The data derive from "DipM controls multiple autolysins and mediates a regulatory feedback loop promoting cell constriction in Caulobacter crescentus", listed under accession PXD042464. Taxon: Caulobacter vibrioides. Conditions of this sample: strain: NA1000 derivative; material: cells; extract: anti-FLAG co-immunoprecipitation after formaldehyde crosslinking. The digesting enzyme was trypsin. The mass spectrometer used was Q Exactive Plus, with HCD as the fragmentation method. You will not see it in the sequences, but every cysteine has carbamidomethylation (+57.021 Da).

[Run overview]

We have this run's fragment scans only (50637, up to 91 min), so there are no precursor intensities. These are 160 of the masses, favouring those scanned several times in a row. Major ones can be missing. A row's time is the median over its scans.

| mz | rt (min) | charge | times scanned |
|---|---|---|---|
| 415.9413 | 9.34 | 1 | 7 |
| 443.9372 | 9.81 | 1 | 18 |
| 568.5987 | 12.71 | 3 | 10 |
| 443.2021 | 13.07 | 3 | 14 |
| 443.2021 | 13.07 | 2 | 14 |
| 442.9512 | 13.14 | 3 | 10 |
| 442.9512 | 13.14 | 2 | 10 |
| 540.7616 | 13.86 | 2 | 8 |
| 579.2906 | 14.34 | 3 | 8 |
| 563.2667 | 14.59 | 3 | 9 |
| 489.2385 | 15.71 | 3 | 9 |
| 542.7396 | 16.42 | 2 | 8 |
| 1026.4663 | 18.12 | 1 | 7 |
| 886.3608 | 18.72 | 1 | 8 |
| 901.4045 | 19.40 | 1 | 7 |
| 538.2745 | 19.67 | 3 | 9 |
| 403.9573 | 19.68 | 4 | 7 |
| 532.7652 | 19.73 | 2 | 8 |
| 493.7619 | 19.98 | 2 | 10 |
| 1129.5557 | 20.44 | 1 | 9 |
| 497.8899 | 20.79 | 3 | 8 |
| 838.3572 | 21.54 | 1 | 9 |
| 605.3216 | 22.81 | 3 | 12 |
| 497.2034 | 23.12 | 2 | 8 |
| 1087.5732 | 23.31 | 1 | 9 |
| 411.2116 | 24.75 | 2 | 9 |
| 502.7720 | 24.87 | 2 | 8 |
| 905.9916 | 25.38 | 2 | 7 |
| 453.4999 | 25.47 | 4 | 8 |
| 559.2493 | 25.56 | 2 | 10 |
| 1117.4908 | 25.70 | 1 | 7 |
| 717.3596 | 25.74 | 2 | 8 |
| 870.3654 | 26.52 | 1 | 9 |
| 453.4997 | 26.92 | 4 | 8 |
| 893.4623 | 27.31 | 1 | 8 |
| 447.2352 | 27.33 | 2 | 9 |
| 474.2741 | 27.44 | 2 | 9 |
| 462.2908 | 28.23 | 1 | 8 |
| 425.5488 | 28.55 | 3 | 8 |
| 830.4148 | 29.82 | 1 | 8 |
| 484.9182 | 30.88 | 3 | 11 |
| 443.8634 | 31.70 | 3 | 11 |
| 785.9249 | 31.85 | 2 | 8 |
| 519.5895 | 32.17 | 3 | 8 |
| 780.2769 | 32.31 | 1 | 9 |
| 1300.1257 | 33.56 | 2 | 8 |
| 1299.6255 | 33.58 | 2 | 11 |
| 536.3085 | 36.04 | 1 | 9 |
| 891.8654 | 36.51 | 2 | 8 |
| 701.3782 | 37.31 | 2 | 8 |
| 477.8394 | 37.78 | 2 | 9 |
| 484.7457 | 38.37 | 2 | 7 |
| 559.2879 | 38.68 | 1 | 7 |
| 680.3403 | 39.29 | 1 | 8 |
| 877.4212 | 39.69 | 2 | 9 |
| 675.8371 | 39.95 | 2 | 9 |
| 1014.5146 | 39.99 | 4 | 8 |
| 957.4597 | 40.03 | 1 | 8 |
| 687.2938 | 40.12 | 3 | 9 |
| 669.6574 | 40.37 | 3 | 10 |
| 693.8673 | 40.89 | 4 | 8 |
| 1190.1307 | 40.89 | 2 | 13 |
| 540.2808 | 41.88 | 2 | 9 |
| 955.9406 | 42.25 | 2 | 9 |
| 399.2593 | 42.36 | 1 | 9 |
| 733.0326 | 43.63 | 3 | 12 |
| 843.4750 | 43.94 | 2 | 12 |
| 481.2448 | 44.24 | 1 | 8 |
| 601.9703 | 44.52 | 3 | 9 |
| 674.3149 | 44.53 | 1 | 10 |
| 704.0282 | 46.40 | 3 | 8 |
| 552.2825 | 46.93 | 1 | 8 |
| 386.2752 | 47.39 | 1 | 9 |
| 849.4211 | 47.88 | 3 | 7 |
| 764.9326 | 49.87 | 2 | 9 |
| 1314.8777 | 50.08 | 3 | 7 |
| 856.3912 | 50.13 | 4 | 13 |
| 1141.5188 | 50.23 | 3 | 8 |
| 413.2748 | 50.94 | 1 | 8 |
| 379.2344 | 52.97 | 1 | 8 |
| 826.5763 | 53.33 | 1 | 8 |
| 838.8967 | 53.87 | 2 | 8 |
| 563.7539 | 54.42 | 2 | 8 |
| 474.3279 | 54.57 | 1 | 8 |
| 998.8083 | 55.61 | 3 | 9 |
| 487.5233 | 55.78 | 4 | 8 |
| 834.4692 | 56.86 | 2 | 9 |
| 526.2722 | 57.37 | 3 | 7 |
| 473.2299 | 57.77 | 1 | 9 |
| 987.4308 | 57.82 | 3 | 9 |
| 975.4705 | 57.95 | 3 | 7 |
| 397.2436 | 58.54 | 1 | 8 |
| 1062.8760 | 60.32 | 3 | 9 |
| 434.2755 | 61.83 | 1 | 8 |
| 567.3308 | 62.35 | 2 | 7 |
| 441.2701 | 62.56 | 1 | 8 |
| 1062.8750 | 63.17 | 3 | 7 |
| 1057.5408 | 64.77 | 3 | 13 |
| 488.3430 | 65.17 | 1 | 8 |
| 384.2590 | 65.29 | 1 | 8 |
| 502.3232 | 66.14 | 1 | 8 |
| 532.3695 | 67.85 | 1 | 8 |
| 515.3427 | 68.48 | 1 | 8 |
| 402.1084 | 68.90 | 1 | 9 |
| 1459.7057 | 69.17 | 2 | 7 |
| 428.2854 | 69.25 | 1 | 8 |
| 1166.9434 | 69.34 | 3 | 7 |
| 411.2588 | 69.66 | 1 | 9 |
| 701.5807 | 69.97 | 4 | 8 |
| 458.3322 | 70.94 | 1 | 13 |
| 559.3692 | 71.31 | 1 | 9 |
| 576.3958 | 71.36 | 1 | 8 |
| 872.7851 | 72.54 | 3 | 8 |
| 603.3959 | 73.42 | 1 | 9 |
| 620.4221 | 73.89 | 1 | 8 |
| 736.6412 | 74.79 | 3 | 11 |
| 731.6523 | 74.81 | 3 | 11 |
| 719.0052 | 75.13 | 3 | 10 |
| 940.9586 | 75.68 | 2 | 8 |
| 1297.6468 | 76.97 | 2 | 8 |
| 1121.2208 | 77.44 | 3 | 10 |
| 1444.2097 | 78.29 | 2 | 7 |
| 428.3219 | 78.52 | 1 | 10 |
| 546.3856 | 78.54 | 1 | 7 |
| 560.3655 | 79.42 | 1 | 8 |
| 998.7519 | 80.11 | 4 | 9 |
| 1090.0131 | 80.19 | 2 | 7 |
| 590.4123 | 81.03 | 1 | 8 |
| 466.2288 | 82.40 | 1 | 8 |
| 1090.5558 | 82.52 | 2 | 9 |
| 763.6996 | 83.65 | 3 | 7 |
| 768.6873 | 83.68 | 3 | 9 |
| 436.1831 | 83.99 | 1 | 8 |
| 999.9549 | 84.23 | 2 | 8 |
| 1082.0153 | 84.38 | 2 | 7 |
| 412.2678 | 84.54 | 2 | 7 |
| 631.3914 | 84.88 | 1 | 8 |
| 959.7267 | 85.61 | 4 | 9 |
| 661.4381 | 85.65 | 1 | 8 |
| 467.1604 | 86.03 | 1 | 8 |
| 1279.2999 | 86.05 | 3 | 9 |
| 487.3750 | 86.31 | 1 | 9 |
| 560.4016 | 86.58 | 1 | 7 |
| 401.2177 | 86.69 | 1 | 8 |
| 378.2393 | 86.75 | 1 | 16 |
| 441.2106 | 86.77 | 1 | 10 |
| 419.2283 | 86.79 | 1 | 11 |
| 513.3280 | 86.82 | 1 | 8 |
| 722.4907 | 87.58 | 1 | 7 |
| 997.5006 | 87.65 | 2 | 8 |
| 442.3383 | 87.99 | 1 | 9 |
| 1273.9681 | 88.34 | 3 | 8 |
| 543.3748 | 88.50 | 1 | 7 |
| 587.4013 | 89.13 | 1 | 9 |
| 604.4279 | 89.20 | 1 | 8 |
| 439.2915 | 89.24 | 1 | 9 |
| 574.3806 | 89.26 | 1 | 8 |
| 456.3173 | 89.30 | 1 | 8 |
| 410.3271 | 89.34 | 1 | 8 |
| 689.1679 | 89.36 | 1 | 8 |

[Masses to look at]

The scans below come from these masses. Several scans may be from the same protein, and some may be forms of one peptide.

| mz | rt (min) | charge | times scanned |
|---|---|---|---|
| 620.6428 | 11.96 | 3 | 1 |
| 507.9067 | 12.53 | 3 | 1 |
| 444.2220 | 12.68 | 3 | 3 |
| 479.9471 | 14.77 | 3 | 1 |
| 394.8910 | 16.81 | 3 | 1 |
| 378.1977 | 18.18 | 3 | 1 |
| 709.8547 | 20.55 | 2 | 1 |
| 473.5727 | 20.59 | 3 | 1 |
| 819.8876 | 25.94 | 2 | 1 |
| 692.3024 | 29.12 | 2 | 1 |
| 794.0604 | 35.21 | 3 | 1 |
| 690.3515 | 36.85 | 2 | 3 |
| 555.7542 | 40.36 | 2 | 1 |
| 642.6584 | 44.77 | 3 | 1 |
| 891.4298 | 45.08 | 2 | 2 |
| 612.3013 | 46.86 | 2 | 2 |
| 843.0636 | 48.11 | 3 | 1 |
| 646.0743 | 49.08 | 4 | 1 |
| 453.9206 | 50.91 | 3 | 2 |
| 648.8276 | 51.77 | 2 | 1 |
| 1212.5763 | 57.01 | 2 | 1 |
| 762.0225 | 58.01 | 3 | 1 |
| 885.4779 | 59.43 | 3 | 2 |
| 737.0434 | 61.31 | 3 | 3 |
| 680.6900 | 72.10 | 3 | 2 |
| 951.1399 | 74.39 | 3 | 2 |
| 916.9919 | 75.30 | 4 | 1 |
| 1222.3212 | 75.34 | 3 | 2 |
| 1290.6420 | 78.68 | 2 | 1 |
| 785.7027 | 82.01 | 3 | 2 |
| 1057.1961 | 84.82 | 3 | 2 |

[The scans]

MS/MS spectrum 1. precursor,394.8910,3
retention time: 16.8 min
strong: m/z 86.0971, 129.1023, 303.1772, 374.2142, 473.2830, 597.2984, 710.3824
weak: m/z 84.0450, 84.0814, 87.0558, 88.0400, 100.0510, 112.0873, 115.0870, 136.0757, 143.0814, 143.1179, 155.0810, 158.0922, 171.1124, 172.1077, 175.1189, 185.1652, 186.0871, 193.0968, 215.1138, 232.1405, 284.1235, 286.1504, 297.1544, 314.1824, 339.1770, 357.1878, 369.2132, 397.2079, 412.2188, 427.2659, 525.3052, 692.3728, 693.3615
Fragment annotation: 175.1189 is y1, 232.1405 is y2, 303.1772 is y3, 374.2142 is y4, 473.2830 is y5, 186.0871 is b2, 314.1824 is b3, 597.2984 is b6, 710.3824 is b7, 215.1138 is y2-NH3, 286.1504 is y3-NH3, 357.1878 is y4-NH3, 297.1544 is b3-NH3, 692.3728 is b7-H2O, 693.3615 is b7-NH3, 87.0558 is a1, 158.0922 is a2, 115.0870 is internal-AA-CO, 143.0814 is internal-AA, 143.1179 is internal-VA-CO, 171.1124 is internal-VA, 284.1235 is internal-PAD, 397.2079 is internal-PADL, 412.2188 is internal-KPAD, 84.0814 is Imm-K-NH3, 86.0971 is Imm-L/I, 88.0400 is Imm-D, 112.0873 is Imm-R-NH3
Leading candidate: NAKPADLVAAGR - almost certain

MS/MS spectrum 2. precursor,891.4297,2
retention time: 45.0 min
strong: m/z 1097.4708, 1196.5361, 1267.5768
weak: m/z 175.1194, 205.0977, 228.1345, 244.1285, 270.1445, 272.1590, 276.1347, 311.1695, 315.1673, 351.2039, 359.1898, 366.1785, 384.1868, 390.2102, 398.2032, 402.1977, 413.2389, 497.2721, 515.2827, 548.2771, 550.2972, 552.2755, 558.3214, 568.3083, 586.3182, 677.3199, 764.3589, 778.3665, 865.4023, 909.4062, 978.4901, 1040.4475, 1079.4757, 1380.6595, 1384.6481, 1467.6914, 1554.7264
Fragment annotation: 175.1194 is y1, 390.2102 is y3, 548.2771 is y5, 677.3199 is y6, 778.3665 is y7, 909.4062 is y8, 1040.4475 is y9, 1097.4708 is y10, 1196.5361 is y11, 1267.5768 is y12, 1380.6595 is y13, 1467.6914 is y14, 1554.7264 is y15, 228.1345 is b3, 315.1673 is b4, 402.1977 is b5, 515.2827 is b6, 586.3182 is b7, 384.1868 is b5-H2O, 497.2721 is b6-H2O, 568.3083 is b7-H2O, 558.3214 is a7, 244.1285 is internal-GVS, 272.1590 is internal-SLA, 359.1898 is internal-SSLA
Leading candidate: AGVSSLAVGMMTEGTTNR - almost certain

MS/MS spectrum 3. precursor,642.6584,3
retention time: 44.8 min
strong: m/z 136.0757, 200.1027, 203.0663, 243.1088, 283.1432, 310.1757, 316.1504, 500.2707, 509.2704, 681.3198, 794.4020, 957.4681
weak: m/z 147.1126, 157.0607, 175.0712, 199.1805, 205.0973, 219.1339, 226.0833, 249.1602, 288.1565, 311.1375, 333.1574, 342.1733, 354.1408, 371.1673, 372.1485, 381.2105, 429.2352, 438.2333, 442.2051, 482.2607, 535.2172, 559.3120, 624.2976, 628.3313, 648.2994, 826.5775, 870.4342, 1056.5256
Fragment annotation: 147.1126 is y1, 310.1757 is y2, 381.2105 is y3, 438.2333 is y4, 509.2704 is y5, 624.2976 is y6, 681.3198 is y7, 794.4020 is y8, 957.4681 is y9, 1056.5256 is y10, 203.0663 is b2, 316.1504 is b3, 429.2352 is b4, 500.2707 is b5, 628.3313 is b6, 870.4342 is b8, 482.2607 is b5-H2O, 175.0712 is a2, 288.1565 is a3, 200.1027 is internal-AQ, 243.1088 is internal-QN, 371.1673 is internal-QNQ, 442.2051 is internal-AQNQ, 136.0757 is Imm-Y
Leading candidate: SDLLAQNQVYLGDAGAYK - almost certain

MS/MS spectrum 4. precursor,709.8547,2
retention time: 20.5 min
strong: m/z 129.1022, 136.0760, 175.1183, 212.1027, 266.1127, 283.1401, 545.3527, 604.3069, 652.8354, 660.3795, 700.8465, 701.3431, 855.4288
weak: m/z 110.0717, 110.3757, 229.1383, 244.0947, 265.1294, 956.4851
Fragment annotation: 175.1183 is y1, 545.3527 is y4, 660.3795 is y5, 604.3069 is y10²⁺, 652.8354 is y11²⁺, 212.1027 is b2, 283.1401 is b3, 855.4288 is y7-NH3, 956.4851 is y8-NH3, 265.1294 is b3-H2O, 266.1127 is b3-NH3, 700.8465 is precursor-H2O²⁺, 701.3431 is precursor-NH3²⁺, 136.0760 is Imm-Y
Leading candidate: NPAYTPDDLTRR - almost certain

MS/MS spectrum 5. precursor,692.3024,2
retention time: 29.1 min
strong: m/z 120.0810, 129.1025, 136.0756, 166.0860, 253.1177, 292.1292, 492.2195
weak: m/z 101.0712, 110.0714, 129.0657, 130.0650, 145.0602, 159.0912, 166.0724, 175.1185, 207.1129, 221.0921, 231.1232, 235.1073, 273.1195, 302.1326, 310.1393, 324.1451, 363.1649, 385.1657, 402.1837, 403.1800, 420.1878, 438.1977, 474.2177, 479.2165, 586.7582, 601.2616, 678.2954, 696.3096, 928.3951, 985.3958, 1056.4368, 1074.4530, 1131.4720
Fragment annotation: 166.0860 is y1, 253.1177 is y2, 310.1393 is y3, 438.1977 is y5, 601.2616 is y6, 696.3096 is b5, 1074.4530 is b9, 235.1073 is y2-H2O, 292.1292 is y3-H2O, 363.1649 is y4-H2O, 420.1878 is y5-H2O, 492.2195 is b4-H2O, 678.2954 is b5-H2O, 928.3951 is b7-H2O, 101.0712 is internal-GA-CO, 129.0657 is internal-GA, 145.0602 is internal-GS, 221.0921 is internal-YG, 273.1195 is internal-GAGS, 324.1451 is internal-HW, 110.0714 is Imm-H, 120.0810 is Imm-F, 136.0756 is Imm-Y, 159.0912 is Imm-W
Leading candidate: EDKHWSYGAGSF - almost certain

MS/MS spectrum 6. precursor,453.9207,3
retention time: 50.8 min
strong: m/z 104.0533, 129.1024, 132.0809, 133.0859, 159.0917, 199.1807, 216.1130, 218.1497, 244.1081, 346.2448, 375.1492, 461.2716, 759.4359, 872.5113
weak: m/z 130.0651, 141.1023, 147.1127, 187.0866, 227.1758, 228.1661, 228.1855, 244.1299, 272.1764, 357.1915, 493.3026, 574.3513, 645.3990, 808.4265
Fragment annotation: 147.1127 is y1, 218.1497 is y2, 346.2448 is y3, 461.2716 is y4, 574.3513 is y5, 645.3990 is y6, 759.4359 is y7, 872.5113 is y8, 493.3026 is y9²⁺, 375.1492 is b3, 129.1024 is y1-H2O, 199.1807 is internal-LL-CO, 216.1130 is internal-GW-CO, 227.1758 is internal-LL, 244.1081 is internal-GW, 244.1299 is internal-DK, 357.1915 is internal-GWL, 104.0533 is Imm-M, 159.0917 is Imm-W
Leading candidate: MGWLLNAIDKAK - almost certain

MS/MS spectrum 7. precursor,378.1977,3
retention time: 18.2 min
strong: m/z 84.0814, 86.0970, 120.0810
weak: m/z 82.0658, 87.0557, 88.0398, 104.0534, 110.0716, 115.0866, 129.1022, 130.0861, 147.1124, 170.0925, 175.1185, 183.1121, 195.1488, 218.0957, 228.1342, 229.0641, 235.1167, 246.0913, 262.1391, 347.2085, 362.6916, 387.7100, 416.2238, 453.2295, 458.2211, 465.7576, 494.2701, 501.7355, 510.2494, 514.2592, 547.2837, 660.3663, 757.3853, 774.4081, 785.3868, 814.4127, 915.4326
Fragment annotation: 147.1124 is y1, 262.1391 is y2, 547.2837 is y4, 660.3663 is y5, 774.4081 is y6, 387.7100 is y6²⁺, 453.2295 is y7²⁺, 510.2494 is y8²⁺, 228.1342 is b2, 129.1022 is y1-H2O, 130.0861 is y1-NH3, 757.3853 is y6-NH3, 501.7355 is y8-NH3²⁺, 218.0957 is internal-NM-CO, 246.0913 is internal-NM, 514.2592 is internal-LRED, 84.0814 is Imm-K-NH3, 86.0970 is Imm-L/I, 87.0557 is Imm-N, 88.0398 is Imm-D, 104.0534 is Imm-M
Leading candidate: LNMNLREDK - almost certain

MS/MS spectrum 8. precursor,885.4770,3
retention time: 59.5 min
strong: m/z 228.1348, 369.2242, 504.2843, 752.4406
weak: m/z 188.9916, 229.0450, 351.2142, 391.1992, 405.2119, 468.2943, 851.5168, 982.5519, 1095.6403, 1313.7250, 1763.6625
Fragment annotation: 369.2242 is y3, 468.2943 is y4, 752.4406 is y7, 851.5168 is y8, 982.5519 is y9, 1095.6403 is y10, 1313.7250 is y12, 228.1348 is b3, 391.1992 is b4, 504.2843 is b5, 351.2142 is y3-H2O
Leading candidate: GAVYLIDKPGAQQSMLMVGNLVPPR - highly likely

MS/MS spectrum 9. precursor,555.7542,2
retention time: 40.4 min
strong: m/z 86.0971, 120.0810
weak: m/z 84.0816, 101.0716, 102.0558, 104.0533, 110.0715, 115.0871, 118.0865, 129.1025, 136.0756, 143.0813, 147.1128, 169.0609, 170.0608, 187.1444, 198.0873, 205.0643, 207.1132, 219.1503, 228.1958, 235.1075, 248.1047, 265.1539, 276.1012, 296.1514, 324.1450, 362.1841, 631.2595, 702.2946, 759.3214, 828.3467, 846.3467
Fragment annotation: 118.0865 is y1, 265.1539 is y2, 324.1450 is b2, 631.2595 is b5, 702.2946 is b6, 759.3214 is b7, 846.3467 is b8, 828.3467 is b8-H2O, 296.1514 is a2, 207.1132 is internal-SF-CO, 235.1075 is internal-SF, 110.0715 is Imm-H, 120.0810 is Imm-F, 136.0756 is Imm-Y
Leading candidate: HWSYGAGSFV - almost certain

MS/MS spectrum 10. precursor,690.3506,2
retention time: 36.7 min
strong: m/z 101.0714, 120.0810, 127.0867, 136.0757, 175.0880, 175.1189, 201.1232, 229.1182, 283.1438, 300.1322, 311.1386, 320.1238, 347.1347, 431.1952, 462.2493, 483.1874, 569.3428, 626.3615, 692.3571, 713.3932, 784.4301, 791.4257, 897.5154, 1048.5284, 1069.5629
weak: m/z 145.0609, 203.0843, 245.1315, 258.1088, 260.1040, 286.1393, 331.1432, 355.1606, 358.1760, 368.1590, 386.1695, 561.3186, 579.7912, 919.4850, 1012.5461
Fragment annotation: 175.1189 is y1, 569.3428 is y5, 626.3615 is y6, 713.3932 is y7, 784.4301 is y8, 897.5154 is y9, 1012.5461 is y10, 1069.5629 is y11, 311.1386 is b2, 368.1590 is b3, 483.1874 is b4, 283.1438 is a2, 145.0609 is internal-SG, 201.1232 is internal-VT, 229.1182 is internal-DI, 286.1393 is internal-GDI, 320.1238 is internal-FGD, 120.0810 is Imm-F, 136.0757 is Imm-Y
Leading candidate: YFGDIASGPPVTR - almost certain

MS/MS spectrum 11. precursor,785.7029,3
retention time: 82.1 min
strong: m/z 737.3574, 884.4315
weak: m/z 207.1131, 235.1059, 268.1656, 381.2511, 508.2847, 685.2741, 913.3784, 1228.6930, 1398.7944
Fragment annotation: 508.2847 is y4, 737.3574 is y7, 884.4315 is y8, 685.2741 is b7, 913.3784 is b9
Leading candidate: NPSDEAAIDVMNTLFGGDFVSR - about even

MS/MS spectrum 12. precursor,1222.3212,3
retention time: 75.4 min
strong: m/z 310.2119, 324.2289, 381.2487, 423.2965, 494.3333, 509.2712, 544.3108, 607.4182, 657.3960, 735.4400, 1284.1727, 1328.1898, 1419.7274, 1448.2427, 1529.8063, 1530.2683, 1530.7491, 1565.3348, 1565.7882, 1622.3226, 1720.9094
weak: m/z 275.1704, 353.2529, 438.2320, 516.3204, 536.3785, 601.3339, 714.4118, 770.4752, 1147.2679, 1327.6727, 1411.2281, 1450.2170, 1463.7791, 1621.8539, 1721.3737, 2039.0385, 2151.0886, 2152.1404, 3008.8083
Fragment annotation: 275.1704 is y2, 438.2320 is y3, 509.2712 is y4, 735.4400 is y6, 1463.7791 is y13, 1720.9094 is y16, 1284.1727 is y24²⁺, 1327.6727 is y25²⁺, 1419.7274 is y27²⁺, 1448.2427 is y28²⁺, 1621.8539 is y31²⁺, 324.2289 is b3, 423.2965 is b4, 536.3785 is b5, 607.4182 is b6, 770.4752 is b7, 1411.2281 is y27-NH3²⁺, 310.2119 is internal-LPV, 381.2487 is internal-PVLA, 544.3108 is internal-PVLAY, 601.3339 is internal-PVLAYG
Leading candidate: ILPVLAYGPSSPYGVLSTEASVGAITRDDLIAYQK - highly likely

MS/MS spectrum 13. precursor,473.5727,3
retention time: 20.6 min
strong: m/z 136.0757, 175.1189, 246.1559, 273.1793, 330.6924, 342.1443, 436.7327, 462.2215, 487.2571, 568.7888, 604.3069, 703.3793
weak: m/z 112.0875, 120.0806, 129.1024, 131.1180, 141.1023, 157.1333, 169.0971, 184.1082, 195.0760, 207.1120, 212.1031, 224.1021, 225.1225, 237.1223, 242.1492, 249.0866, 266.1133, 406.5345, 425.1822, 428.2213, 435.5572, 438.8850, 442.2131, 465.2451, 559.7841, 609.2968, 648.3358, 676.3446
The same neutral mass as scan 4, in a different charge state and at about the same time. The peaks in common include scan 4's b2, y1 and y10²⁺.
Fragment annotation: 175.1189 is y1, 273.1793 is y4²⁺, 330.6924 is y5²⁺, 436.7327 is y7²⁺, 487.2571 is y8²⁺, 568.7888 is y9²⁺, 604.3069 is y10²⁺, 435.5572 is y11³⁺, 212.1031 is b2, 428.2213 is y7-NH3²⁺, 559.7841 is y9-H2O²⁺, 195.0760 is b2-NH3, 266.1133 is b3-NH3, 184.1082 is a2, 141.1023 is internal-PA-CO, 169.0971 is internal-PA, 112.0875 is Imm-R-NH3, 136.0757 is Imm-Y
Leading candidate: NPAYTPDDLTRR - almost certain

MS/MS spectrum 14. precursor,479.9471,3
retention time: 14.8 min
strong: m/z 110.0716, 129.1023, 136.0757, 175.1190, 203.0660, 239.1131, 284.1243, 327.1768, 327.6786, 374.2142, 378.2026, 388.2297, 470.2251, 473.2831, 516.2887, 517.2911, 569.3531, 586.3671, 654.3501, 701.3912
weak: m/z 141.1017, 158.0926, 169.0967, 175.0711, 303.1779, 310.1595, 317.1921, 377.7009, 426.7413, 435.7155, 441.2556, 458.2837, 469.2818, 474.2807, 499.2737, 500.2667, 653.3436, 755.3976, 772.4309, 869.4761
Compared with scan 1, this peptide measures about 255.17 Da heavier. Recurring here: scan 1's y1, y3, y4 and y5. Shifted by that mass: scan 1's b2 to 441.2556 (b4 here), b3 to 569.3531 (b5 here).
Fragment annotation: 175.1190 is y1, 303.1779 is y3, 374.2142 is y4, 473.2831 is y5, 586.3671 is y6, 701.3912 is y7, 772.4309 is y8, 869.4761 is y9, 441.2556 is b4, 569.3531 is b5, 426.7413 is b8²⁺, 158.0926 is y1-NH3, 755.3976 is y8-NH3, 378.2026 is y8-NH3²⁺, 284.1243 is internal-PAD
Leading candidate: VRNAKPADLVAAGR - almost certain

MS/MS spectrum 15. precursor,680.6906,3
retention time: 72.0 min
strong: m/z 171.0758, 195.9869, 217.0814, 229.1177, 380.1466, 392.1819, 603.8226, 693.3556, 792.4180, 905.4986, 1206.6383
Fragment annotation: 693.3556 is y6, 792.4180 is y7, 1206.6383 is y11, 603.8226 is y11²⁺, 217.0814 is b2, 380.1466 is b3, 229.1177 is internal-LD, 392.1819 is internal-DYL
Leading candidate: TDYLDLLSDVLVSDKTSR - highly likely

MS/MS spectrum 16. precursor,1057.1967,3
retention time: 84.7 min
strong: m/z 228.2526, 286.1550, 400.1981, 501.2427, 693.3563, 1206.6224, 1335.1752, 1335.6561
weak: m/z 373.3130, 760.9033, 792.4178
Relative to scan 15, the neutral mass is about 1129.52 Da heavier. The peaks in common include that scan's y6, y7 and y11.
Fragment annotation: 693.3563 is y6, 792.4178 is y7, 1206.6224 is y11, 1335.1752 is y25²⁺, 286.1550 is b2, 400.1981 is b3, 501.2427 is b4
Leading candidate: VWNTPGFGAAETDYLDLLSDVLVSDKTSR - about even

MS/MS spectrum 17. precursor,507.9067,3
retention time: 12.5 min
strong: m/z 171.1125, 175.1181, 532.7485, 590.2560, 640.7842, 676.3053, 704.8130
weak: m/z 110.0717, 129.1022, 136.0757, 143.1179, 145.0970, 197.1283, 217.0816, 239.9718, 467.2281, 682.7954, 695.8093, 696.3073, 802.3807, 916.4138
Fragment annotation: 175.1181 is y1, 467.2281 is y8²⁺, 532.7485 is y9²⁺, 590.2560 is y10²⁺, 640.7842 is y11²⁺, 676.3053 is y12²⁺, 704.8130 is y13²⁺, 171.1125 is b2, 802.3807 is y7-NH3, 916.4138 is y8-NH3, 695.8093 is y13-H2O²⁺, 696.3073 is y13-NH3²⁺, 143.1179 is a2, 217.0816 is internal-TD
Leading candidate: LGATDMNGTTNRDR - almost certain

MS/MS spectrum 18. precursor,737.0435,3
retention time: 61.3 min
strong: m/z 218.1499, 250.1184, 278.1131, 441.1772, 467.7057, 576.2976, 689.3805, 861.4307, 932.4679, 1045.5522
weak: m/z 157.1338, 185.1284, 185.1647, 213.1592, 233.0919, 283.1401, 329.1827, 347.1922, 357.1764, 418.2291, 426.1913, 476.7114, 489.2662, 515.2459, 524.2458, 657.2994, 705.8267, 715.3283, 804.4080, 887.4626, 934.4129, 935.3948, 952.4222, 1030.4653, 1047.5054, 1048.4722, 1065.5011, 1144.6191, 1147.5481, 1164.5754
Fragment annotation: 218.1499 is y2, 347.1922 is y3, 418.2291 is y4, 489.2662 is y5, 576.2976 is y6, 689.3805 is y7, 804.4080 is y8, 861.4307 is y9, 932.4679 is y10, 1045.5522 is y11, 1144.6191 is y12, 278.1131 is b2, 441.1772 is b3, 952.4222 is b9, 1065.5011 is b10, 1164.5754 is b11, 329.1827 is y3-H2O, 934.4129 is b9-H2O, 935.3948 is b9-NH3, 1048.4722 is b10-NH3, 1147.5481 is b11-NH3, 250.1184 is a2, 157.1338 is internal-LA-CO, 185.1284 is internal-LA, 185.1647 is internal-LV-CO, 213.1592 is internal-LV, 283.1401 is internal-PAN, 357.1764 is internal-LAGD
Leading candidate: NYYGPANATLVLAGDISAAEAK - almost certain

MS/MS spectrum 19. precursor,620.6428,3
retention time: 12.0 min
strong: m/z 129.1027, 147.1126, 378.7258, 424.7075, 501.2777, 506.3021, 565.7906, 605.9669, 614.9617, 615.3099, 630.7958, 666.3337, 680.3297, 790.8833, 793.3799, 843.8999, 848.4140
Fragment annotation: 501.2777 is y4, 378.7258 is y6²⁺, 565.7906 is y9²⁺, 630.7958 is b11²⁺, 680.3297 is b12²⁺, 614.9617 is precursor-NH3³⁺
Leading candidate: TGSQRAEMQDRVPQTR - highly likely

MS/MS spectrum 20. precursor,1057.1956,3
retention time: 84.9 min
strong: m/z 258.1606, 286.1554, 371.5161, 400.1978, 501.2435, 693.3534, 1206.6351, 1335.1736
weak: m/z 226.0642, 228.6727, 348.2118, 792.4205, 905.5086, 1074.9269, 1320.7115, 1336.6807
Relative to scan 15, this peptide measures about 1129.51 Da heavier. Shared peaks include that scan's y6, y7 and y11.
Fragment annotation: 693.3534 is y6, 792.4205 is y7, 905.5086 is y8, 1206.6351 is y11, 1335.1736 is y25²⁺, 286.1554 is b2, 400.1978 is b3, 501.2435 is b4, 258.1606 is a2
Leading candidate: VWNTPGFGAAETDYLDLLSDVLVSDKTSR - highly likely

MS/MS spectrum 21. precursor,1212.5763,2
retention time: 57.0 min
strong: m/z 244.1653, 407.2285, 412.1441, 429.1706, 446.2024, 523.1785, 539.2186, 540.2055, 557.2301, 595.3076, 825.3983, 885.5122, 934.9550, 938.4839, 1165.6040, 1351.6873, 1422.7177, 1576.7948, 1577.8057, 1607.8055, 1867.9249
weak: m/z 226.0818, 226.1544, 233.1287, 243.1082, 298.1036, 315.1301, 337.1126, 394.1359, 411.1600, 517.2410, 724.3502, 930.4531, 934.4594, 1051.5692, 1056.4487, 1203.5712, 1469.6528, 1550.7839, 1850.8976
Fragment annotation: 244.1653 is y2, 407.2285 is y3, 595.3076 is y5, 724.3502 is y6, 825.3983 is y7, 938.4839 is y8, 1051.5692 is y9, 1165.6040 is y10, 1351.6873 is y11, 1422.7177 is y12, 1550.7839 is y13, 1607.8055 is y14, 1867.9249 is y16, 934.4594 is y16²⁺, 315.1301 is b3, 429.1706 is b4, 557.2301 is b5, 226.1544 is y2-H2O, 1850.8976 is y16-NH3, 298.1036 is b3-NH3, 411.1600 is b4-H2O, 412.1441 is b4-NH3, 539.2186 is b5-H2O, 540.2055 is b5-NH3, 1469.6528 is b13-NH3, 1203.5712 is precursor-H2O²⁺, 243.1082 is internal-NQ, 446.2024 is internal-QPYG, 517.2410 is internal-PYGQA, 934.9550 is y16²⁺ 13C
Leading candidate: QGENQPYGQAWNIITESTYPK - almost certain

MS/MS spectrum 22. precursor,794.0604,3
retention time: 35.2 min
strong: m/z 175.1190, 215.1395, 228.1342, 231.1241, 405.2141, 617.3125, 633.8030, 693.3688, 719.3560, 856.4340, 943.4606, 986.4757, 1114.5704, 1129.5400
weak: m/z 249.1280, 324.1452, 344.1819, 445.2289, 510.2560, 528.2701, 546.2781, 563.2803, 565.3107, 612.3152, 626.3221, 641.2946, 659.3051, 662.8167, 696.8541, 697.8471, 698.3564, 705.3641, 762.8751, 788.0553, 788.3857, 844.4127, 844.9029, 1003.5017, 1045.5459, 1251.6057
Fragment annotation: 175.1190 is y1, 565.3107 is y5, 693.3688 is y7, 856.4340 is y8, 943.4606 is y9, 1129.5400 is y10, 633.8030 is y11²⁺, 697.8471 is y12²⁺, 228.1342 is b2, 986.4757 is b8, 1114.5704 is b9, 626.3221 is b10²⁺, 719.3560 is b11²⁺, 762.8751 is b12²⁺, 844.4127 is b13²⁺, 617.3125 is b10-H2O²⁺, 788.0553 is precursor-H2O³⁺, 788.3857 is precursor-NH3³⁺, 324.1452 is internal-HW
Leading candidate: LNMNLREDKHWSYGAGSFVR - highly likely

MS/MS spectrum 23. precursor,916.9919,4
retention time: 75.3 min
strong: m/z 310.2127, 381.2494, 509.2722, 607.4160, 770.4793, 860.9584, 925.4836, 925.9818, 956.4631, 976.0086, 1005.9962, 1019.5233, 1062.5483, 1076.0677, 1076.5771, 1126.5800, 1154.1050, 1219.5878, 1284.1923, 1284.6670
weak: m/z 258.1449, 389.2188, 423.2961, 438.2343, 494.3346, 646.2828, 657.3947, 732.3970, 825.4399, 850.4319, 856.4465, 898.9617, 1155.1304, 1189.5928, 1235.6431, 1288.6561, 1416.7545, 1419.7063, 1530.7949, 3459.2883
Same neutral mass as scan 12, in a different charge state and at about the same time. The peaks in common include that scan's b4, b6, b7, y3 and y4.
Fragment annotation: 438.2343 is y3, 509.2722 is y4, 732.3970 is y13²⁺, 825.4399 is y15²⁺, 860.9584 is y16²⁺, 925.4836 is y17²⁺, 976.0086 is y18²⁺, 1019.5233 is y19²⁺, 1076.0677 is y20²⁺, 1154.1050 is y22²⁺, 1235.6431 is y23²⁺, 856.4465 is y24³⁺, 423.2961 is b4, 607.4160 is b6, 770.4793 is b7, 258.1449 is y2-NH3, 310.2127 is internal-LPV, 381.2494 is internal-PVLA, 925.9818 is y17²⁺ 13C, 1076.5771 is y20²⁺ 13C
Leading candidate: ILPVLAYGPSSPYGVLSTEASVGAITRDDLIAYQK - highly likely

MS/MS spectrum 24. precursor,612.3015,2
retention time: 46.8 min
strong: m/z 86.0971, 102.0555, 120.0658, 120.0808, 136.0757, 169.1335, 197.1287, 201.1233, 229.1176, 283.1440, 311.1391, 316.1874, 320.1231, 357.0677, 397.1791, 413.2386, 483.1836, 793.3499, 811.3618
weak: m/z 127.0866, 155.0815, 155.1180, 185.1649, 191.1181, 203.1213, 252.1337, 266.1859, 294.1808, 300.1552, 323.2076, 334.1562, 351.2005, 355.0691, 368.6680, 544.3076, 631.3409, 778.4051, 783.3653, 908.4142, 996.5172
Against scan 10, the neutral mass is about 156.10 Da lighter. Shared peaks include that scan's b2 and b4. Shifted by that mass: that scan's y5 to 413.2386 (y4 here).
Fragment annotation: 120.0658 is y1, 316.1874 is y3, 413.2386 is y4, 311.1391 is b2, 483.1836 is b4, 811.3618 is b8, 908.4142 is b9, 102.0555 is y1-H2O, 201.1233 is y2-H2O, 793.3499 is b8-H2O, 283.1440 is a2, 783.3653 is a8, 127.0866 is internal-GP-CO, 155.0815 is internal-GP, 169.1335 is internal-PV-CO, 197.1287 is internal-PV, 229.1176 is internal-DI, 252.1337 is internal-GPP, 294.1808 is internal-PPV, 300.1552 is internal-DIA, 320.1231 is internal-FGD, 351.2005 is internal-GPPV, 86.0971 is Imm-L/I, 120.0808 is Imm-F, 136.0757 is Imm-Y
Leading candidate: YFGDIASGPPVT - highly likely

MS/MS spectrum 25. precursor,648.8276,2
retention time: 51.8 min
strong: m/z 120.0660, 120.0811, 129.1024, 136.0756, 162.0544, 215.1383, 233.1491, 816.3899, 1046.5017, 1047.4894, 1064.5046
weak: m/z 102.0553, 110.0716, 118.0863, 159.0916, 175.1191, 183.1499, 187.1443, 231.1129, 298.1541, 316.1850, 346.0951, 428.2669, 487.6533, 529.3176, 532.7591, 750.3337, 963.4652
Fragment annotation: 120.0660 is y1, 233.1491 is y2, 428.2669 is b3, 529.3176 is b4, 816.3899 is b7, 963.4652 is b8, 1064.5046 is b9, 532.7591 is b9²⁺, 102.0553 is y1-H2O, 215.1383 is y2-H2O, 316.1850 is y3-H2O, 750.3337 is y7-H2O, 298.1541 is b2-NH3, 1046.5017 is b9-H2O, 1047.4894 is b9-NH3, 120.0811 is Imm-F, 159.0916 is Imm-W
Leading candidate: KWLTDGDFTLT - almost certain

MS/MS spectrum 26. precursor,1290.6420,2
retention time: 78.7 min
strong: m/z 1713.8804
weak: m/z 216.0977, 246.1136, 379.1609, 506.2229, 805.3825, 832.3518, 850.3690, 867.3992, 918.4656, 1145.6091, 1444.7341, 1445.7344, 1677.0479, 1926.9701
Fragment annotation: 506.2229 is y4, 805.3825 is y6, 918.4656 is y7, 1444.7341 is y12, 1713.8804 is y15, 216.0977 is b2, 379.1609 is b3, 867.3992 is b7, 850.3690 is b7-NH3, 1445.7344 is y12 13C
Leading candidate: TNYFQNVPTAALDQVLWLESDR - highly likely

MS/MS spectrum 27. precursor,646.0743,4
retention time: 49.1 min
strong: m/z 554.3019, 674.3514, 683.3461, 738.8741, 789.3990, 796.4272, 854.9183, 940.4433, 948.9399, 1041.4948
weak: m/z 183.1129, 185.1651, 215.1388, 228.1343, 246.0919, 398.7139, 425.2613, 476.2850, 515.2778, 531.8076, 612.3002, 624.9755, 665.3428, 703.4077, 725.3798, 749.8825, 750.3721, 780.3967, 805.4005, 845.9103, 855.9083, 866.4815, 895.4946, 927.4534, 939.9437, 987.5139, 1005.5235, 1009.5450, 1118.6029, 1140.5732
Fragment annotation: 476.2850 is y4, 703.4077 is y6, 674.3514 is y12²⁺, 738.8741 is y13²⁺, 789.3990 is y14²⁺, 854.9183 is y15²⁺, 948.9399 is y17²⁺, 228.1343 is b3, 515.2778 is b6, 939.9437 is b19²⁺, 665.3428 is y12-H2O²⁺, 780.3967 is y14-H2O²⁺, 845.9103 is y15-H2O²⁺, 940.4433 is y17-NH3²⁺, 215.1388 is internal-LT
Leading candidate: AGVSSLAVGMMTEGTTNRDNLTLSR - highly likely
Further peaks fit a co-eluting peptide: KPDGDVLAMNVIEEIHR, 3+, precursor 646.00. Ions: 425.2613 is y3, 554.3019 is y4, 612.3002 is b6, 683.3461 is y5, 725.3798 is b7, 796.4272 is y6, 895.4946 is y7, 1009.5450 is y8, 1140.5732 is b11

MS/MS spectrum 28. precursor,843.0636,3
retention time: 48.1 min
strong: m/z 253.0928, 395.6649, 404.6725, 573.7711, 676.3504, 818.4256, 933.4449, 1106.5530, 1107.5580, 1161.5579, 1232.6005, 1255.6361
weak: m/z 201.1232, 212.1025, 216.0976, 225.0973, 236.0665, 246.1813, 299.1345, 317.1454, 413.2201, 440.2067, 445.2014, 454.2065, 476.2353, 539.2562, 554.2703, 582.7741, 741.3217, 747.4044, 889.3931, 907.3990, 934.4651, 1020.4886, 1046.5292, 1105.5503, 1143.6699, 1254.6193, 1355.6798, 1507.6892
Fragment annotation: 246.1813 is y2, 476.2353 is y4, 676.3504 is y6, 818.4256 is y8, 933.4449 is y9, 1046.5292 is y10, 1161.5579 is y11, 1232.6005 is y12, 1507.6892 is y15, 253.0928 is b2, 404.6725 is b7²⁺, 907.3990 is b8, 454.2065 is b8²⁺, 1020.4886 is b9, 539.2562 is b10²⁺, 582.7741 is b11²⁺, 741.3217 is b14²⁺, 395.6649 is b7-H2O²⁺, 889.3931 is b8-H2O, 445.2014 is b8-H2O²⁺, 573.7711 is b11-H2O²⁺, 225.0973 is a2, 201.1232 is internal-TV
Leading candidate: DHPYGHTVIGSMADLDAASLDDVK - almost certain

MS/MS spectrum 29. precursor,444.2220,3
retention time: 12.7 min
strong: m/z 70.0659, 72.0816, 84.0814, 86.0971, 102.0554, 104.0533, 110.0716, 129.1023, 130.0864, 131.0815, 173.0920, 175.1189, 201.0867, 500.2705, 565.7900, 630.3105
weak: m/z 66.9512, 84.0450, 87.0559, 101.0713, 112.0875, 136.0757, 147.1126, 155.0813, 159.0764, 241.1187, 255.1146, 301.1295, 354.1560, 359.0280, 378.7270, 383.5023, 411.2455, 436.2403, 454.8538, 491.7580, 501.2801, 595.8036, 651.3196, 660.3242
Compared with scan 19, the neutral mass is about 529.26 Da lighter. The peaks in common include that scan's y4, y6²⁺ and y9²⁺.
Fragment annotation: 175.1189 is y1, 501.2801 is y4, 378.7270 is y6²⁺, 436.2403 is y7²⁺, 500.2705 is y8²⁺, 565.7900 is y9²⁺, 630.3105 is y10²⁺, 201.0867 is b2, 491.7580 is y8-NH3²⁺, 173.0920 is a2, 70.0659 is Imm-P, 72.0816 is Imm-V, 84.0450 is Imm-E-H2O, 101.0713 is Imm-Q, 102.0554 is Imm-E, 104.0533 is Imm-M, 112.0875 is Imm-R-NH3
Leading candidate: AEMQDRVPQTR - almost certain

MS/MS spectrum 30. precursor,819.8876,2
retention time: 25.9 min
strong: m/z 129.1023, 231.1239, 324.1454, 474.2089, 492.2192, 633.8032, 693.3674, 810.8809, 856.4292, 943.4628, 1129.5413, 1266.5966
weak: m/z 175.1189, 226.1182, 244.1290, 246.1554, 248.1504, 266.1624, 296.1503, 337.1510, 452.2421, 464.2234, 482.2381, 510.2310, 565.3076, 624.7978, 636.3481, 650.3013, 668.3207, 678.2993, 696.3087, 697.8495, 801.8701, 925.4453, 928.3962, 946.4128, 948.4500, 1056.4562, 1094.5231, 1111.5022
Relative to scan 5, this peptide measures about 255.17 Da heavier. Shared peaks include scan 5's b5. Shifted by that mass: scan 5's y3 to 565.3076 (y5 here), y5 to 693.3674 (y7 here), y6 to 856.4292 (y8 here).
Fragment annotation: 175.1189 is y1, 565.3076 is y5, 636.3481 is y6, 693.3674 is y7, 856.4292 is y8, 943.4628 is y9, 1129.5413 is y10, 1266.5966 is y11, 633.8032 is y11²⁺, 697.8495 is y12²⁺, 510.2310 is b4, 696.3087 is b5, 946.4128 is b7, 925.4453 is y9-H2O, 624.7978 is y11-H2O²⁺, 492.2192 is b4-H2O, 678.2993 is b5-H2O, 928.3962 is b7-H2O, 1056.4562 is b9-H2O, 482.2381 is a4, 810.8809 is precursor-H2O²⁺, 244.1290 is internal-DK, 266.1624 is internal-KH, 296.1503 is internal-HW-CO, 324.1454 is internal-HW, 452.2421 is internal-KHW
Leading candidate: EDKHWSYGAGSFVR - almost certain

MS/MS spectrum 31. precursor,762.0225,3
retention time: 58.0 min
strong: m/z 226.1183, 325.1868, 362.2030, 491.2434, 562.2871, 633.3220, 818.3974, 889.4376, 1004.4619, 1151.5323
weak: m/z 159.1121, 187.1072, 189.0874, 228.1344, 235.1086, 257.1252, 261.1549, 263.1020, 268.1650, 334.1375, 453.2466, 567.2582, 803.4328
Fragment annotation: 261.1549 is y3, 362.2030 is y4, 491.2434 is y5, 562.2871 is y6, 633.3220 is y7, 818.3974 is y9, 889.4376 is y10, 1004.4619 is y11, 1151.5323 is y12, 187.1072 is y2-NH3, 567.2582 is y12-H2O²⁺, 189.0874 is a2, 226.1183 is internal-PQ, 228.1344 is internal-QV, 235.1086 is internal-FS, 257.1252 is internal-AGQ, 263.1020 is internal-FD, 325.1868 is internal-PQV, 334.1375 is internal-FDA, 453.2466 is internal-PQVQ
Leading candidate: DTPQVQFSMVFDAGQAAETGGK - highly likely

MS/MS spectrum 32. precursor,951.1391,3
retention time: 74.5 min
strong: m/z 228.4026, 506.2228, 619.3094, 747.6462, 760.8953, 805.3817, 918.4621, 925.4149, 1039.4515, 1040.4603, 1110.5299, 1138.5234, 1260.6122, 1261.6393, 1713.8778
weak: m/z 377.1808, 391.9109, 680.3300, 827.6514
Compared with scan 26, the neutral mass is about 271.13 Da heavier. Recurring here: scan 26's y4, y6, y7 and y15. Shifted by that mass: scan 26's b7 to 1138.5234 (b9 here).
Fragment annotation: 377.1808 is y3, 506.2228 is y4, 619.3094 is y5, 805.3817 is y6, 918.4621 is y7, 1260.6122 is y10, 1713.8778 is y15, 925.4149 is b7, 1039.4515 is b8, 1138.5234 is b9, 1110.5299 is a9, 1040.4603 is b8 13C
Leading candidate: DRTNYFQNVPTAALDQVLWLESDR - highly likely

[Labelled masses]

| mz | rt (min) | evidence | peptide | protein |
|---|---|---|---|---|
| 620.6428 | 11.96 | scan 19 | TGSQRAEMQDRVPQTR | M16 family peptidase (A0A0H3CB39) |
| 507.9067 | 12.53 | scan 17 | LGATDMNGTTNRDR | M16 family peptidase (A0A0H3CB39) |
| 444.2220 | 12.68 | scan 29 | AEMQDRVPQTR | M16 family peptidase (A0A0H3CB39) |
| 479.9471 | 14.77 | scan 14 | VRNAKPADLVAAGR | M16 family peptidase (A0A0H3CB39) |
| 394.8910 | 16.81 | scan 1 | NAKPADLVAAGR | M16 family peptidase (A0A0H3CB39) |
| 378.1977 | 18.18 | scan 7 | LNMNLREDK | M16 family peptidase (A0A0H3CB39) |
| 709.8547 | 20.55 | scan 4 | NPAYTPDDLTRR | M16 family peptidase (A0A0H3CB39) |
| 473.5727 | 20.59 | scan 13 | NPAYTPDDLTRR | M16 family peptidase (A0A0H3CB39) |
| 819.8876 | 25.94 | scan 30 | EDKHWSYGAGSFVR | M16 family peptidase (A0A0H3CB39) |
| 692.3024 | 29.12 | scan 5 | EDKHWSYGAGSF | M16 family peptidase (A0A0H3CB39) |
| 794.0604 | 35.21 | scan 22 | LNMNLREDKHWSYGAGSFVR | M16 family peptidase (A0A0H3CB39) |
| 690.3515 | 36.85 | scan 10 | YFGDIASGPPVTR | M16 family peptidase (A0A0H3CB39) |
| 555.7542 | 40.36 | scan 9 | HWSYGAGSFV | M16 family peptidase (A0A0H3CB39) |
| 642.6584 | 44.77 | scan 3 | SDLLAQNQVYLGDAGAYK | M16 family peptidase (A0A0H3CB39) |
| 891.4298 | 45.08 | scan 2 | AGVSSLAVGMMTEGTTNR | M16 family peptidase (A0A0H3CB39) |
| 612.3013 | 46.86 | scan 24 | YFGDIASGPPVT | M16 family peptidase (A0A0H3CB39) |
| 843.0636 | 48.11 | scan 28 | DHPYGHTVIGSMADLDAASLDDVK | M16 family peptidase (A0A0H3CB39) |
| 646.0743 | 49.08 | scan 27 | AGVSSLAVGMMTEGTTNRDNLTLSR | M16 family peptidase (A0A0H3CB39) |
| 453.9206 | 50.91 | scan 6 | MGWLLNAIDKAK | M16 family peptidase (A0A0H3CB39) |
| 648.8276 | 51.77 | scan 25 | KWLTDGDFTLT | M16 family peptidase (A0A0H3CB39) |
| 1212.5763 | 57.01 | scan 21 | QGENQPYGQAWNIITESTYPK | M16 family peptidase (A0A0H3CB39) |
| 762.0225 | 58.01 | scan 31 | DTPQVQFSMVFDAGQAAETGGK | M16 family peptidase (A0A0H3CB39) |
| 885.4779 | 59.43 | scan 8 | GAVYLIDKPGAQQSMLMVGNLVPPR | M16 family peptidase (A0A0H3CB39) |
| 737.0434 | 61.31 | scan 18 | NYYGPANATLVLAGDISAAEAK | M16 family peptidase (A0A0H3CB39) |
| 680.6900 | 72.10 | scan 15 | TDYLDLLSDVLVSDKTSR | M16 family peptidase (A0A0H3CB39) |
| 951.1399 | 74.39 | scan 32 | DRTNYFQNVPTAALDQVLWLESDR | M16 family peptidase (A0A0H3CB39) |
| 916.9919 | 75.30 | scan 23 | ILPVLAYGPSSPYGVLSTEASVGAITRDDLIAYQK | M16 family peptidase (A0A0H3CB39) |
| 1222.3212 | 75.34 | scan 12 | ILPVLAYGPSSPYGVLSTEASVGAITRDDLIAYQK | M16 family peptidase (A0A0H3CB39) |
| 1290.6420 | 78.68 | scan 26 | TNYFQNVPTAALDQVLWLESDR | M16 family peptidase (A0A0H3CB39) |
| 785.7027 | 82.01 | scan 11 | NPSDEAAIDVMNTLFGGDFVSR (uncertain) | M16 family peptidase (A0A0H3CB39), if the peptide is right |
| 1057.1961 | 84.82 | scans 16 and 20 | VWNTPGFGAAETDYLDLLSDVLVSDKTSR | M16 family peptidase (A0A0H3CB39) |

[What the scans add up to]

- Scans 1, 2, 3, 4, 5, 6, 7, 8, 9, 10, 12, 13, 14, 15, 17, 18, 19, 20, 21, 22, 23, 24, 25, 26, 27, 28, 29, 30, 31 and 32: 28 peptides of M16 family peptidase (CCNA_02661, A0A0H3CB39). These scans cover residues 129-176, 190-234, 239-260, 266-278, 287-302, 306-334, 423-440, 446-470, 521-567, 609-620, 642-676, 726-750 and 773-792 of its 935 residues. Scans 11 and 16 may belong here too.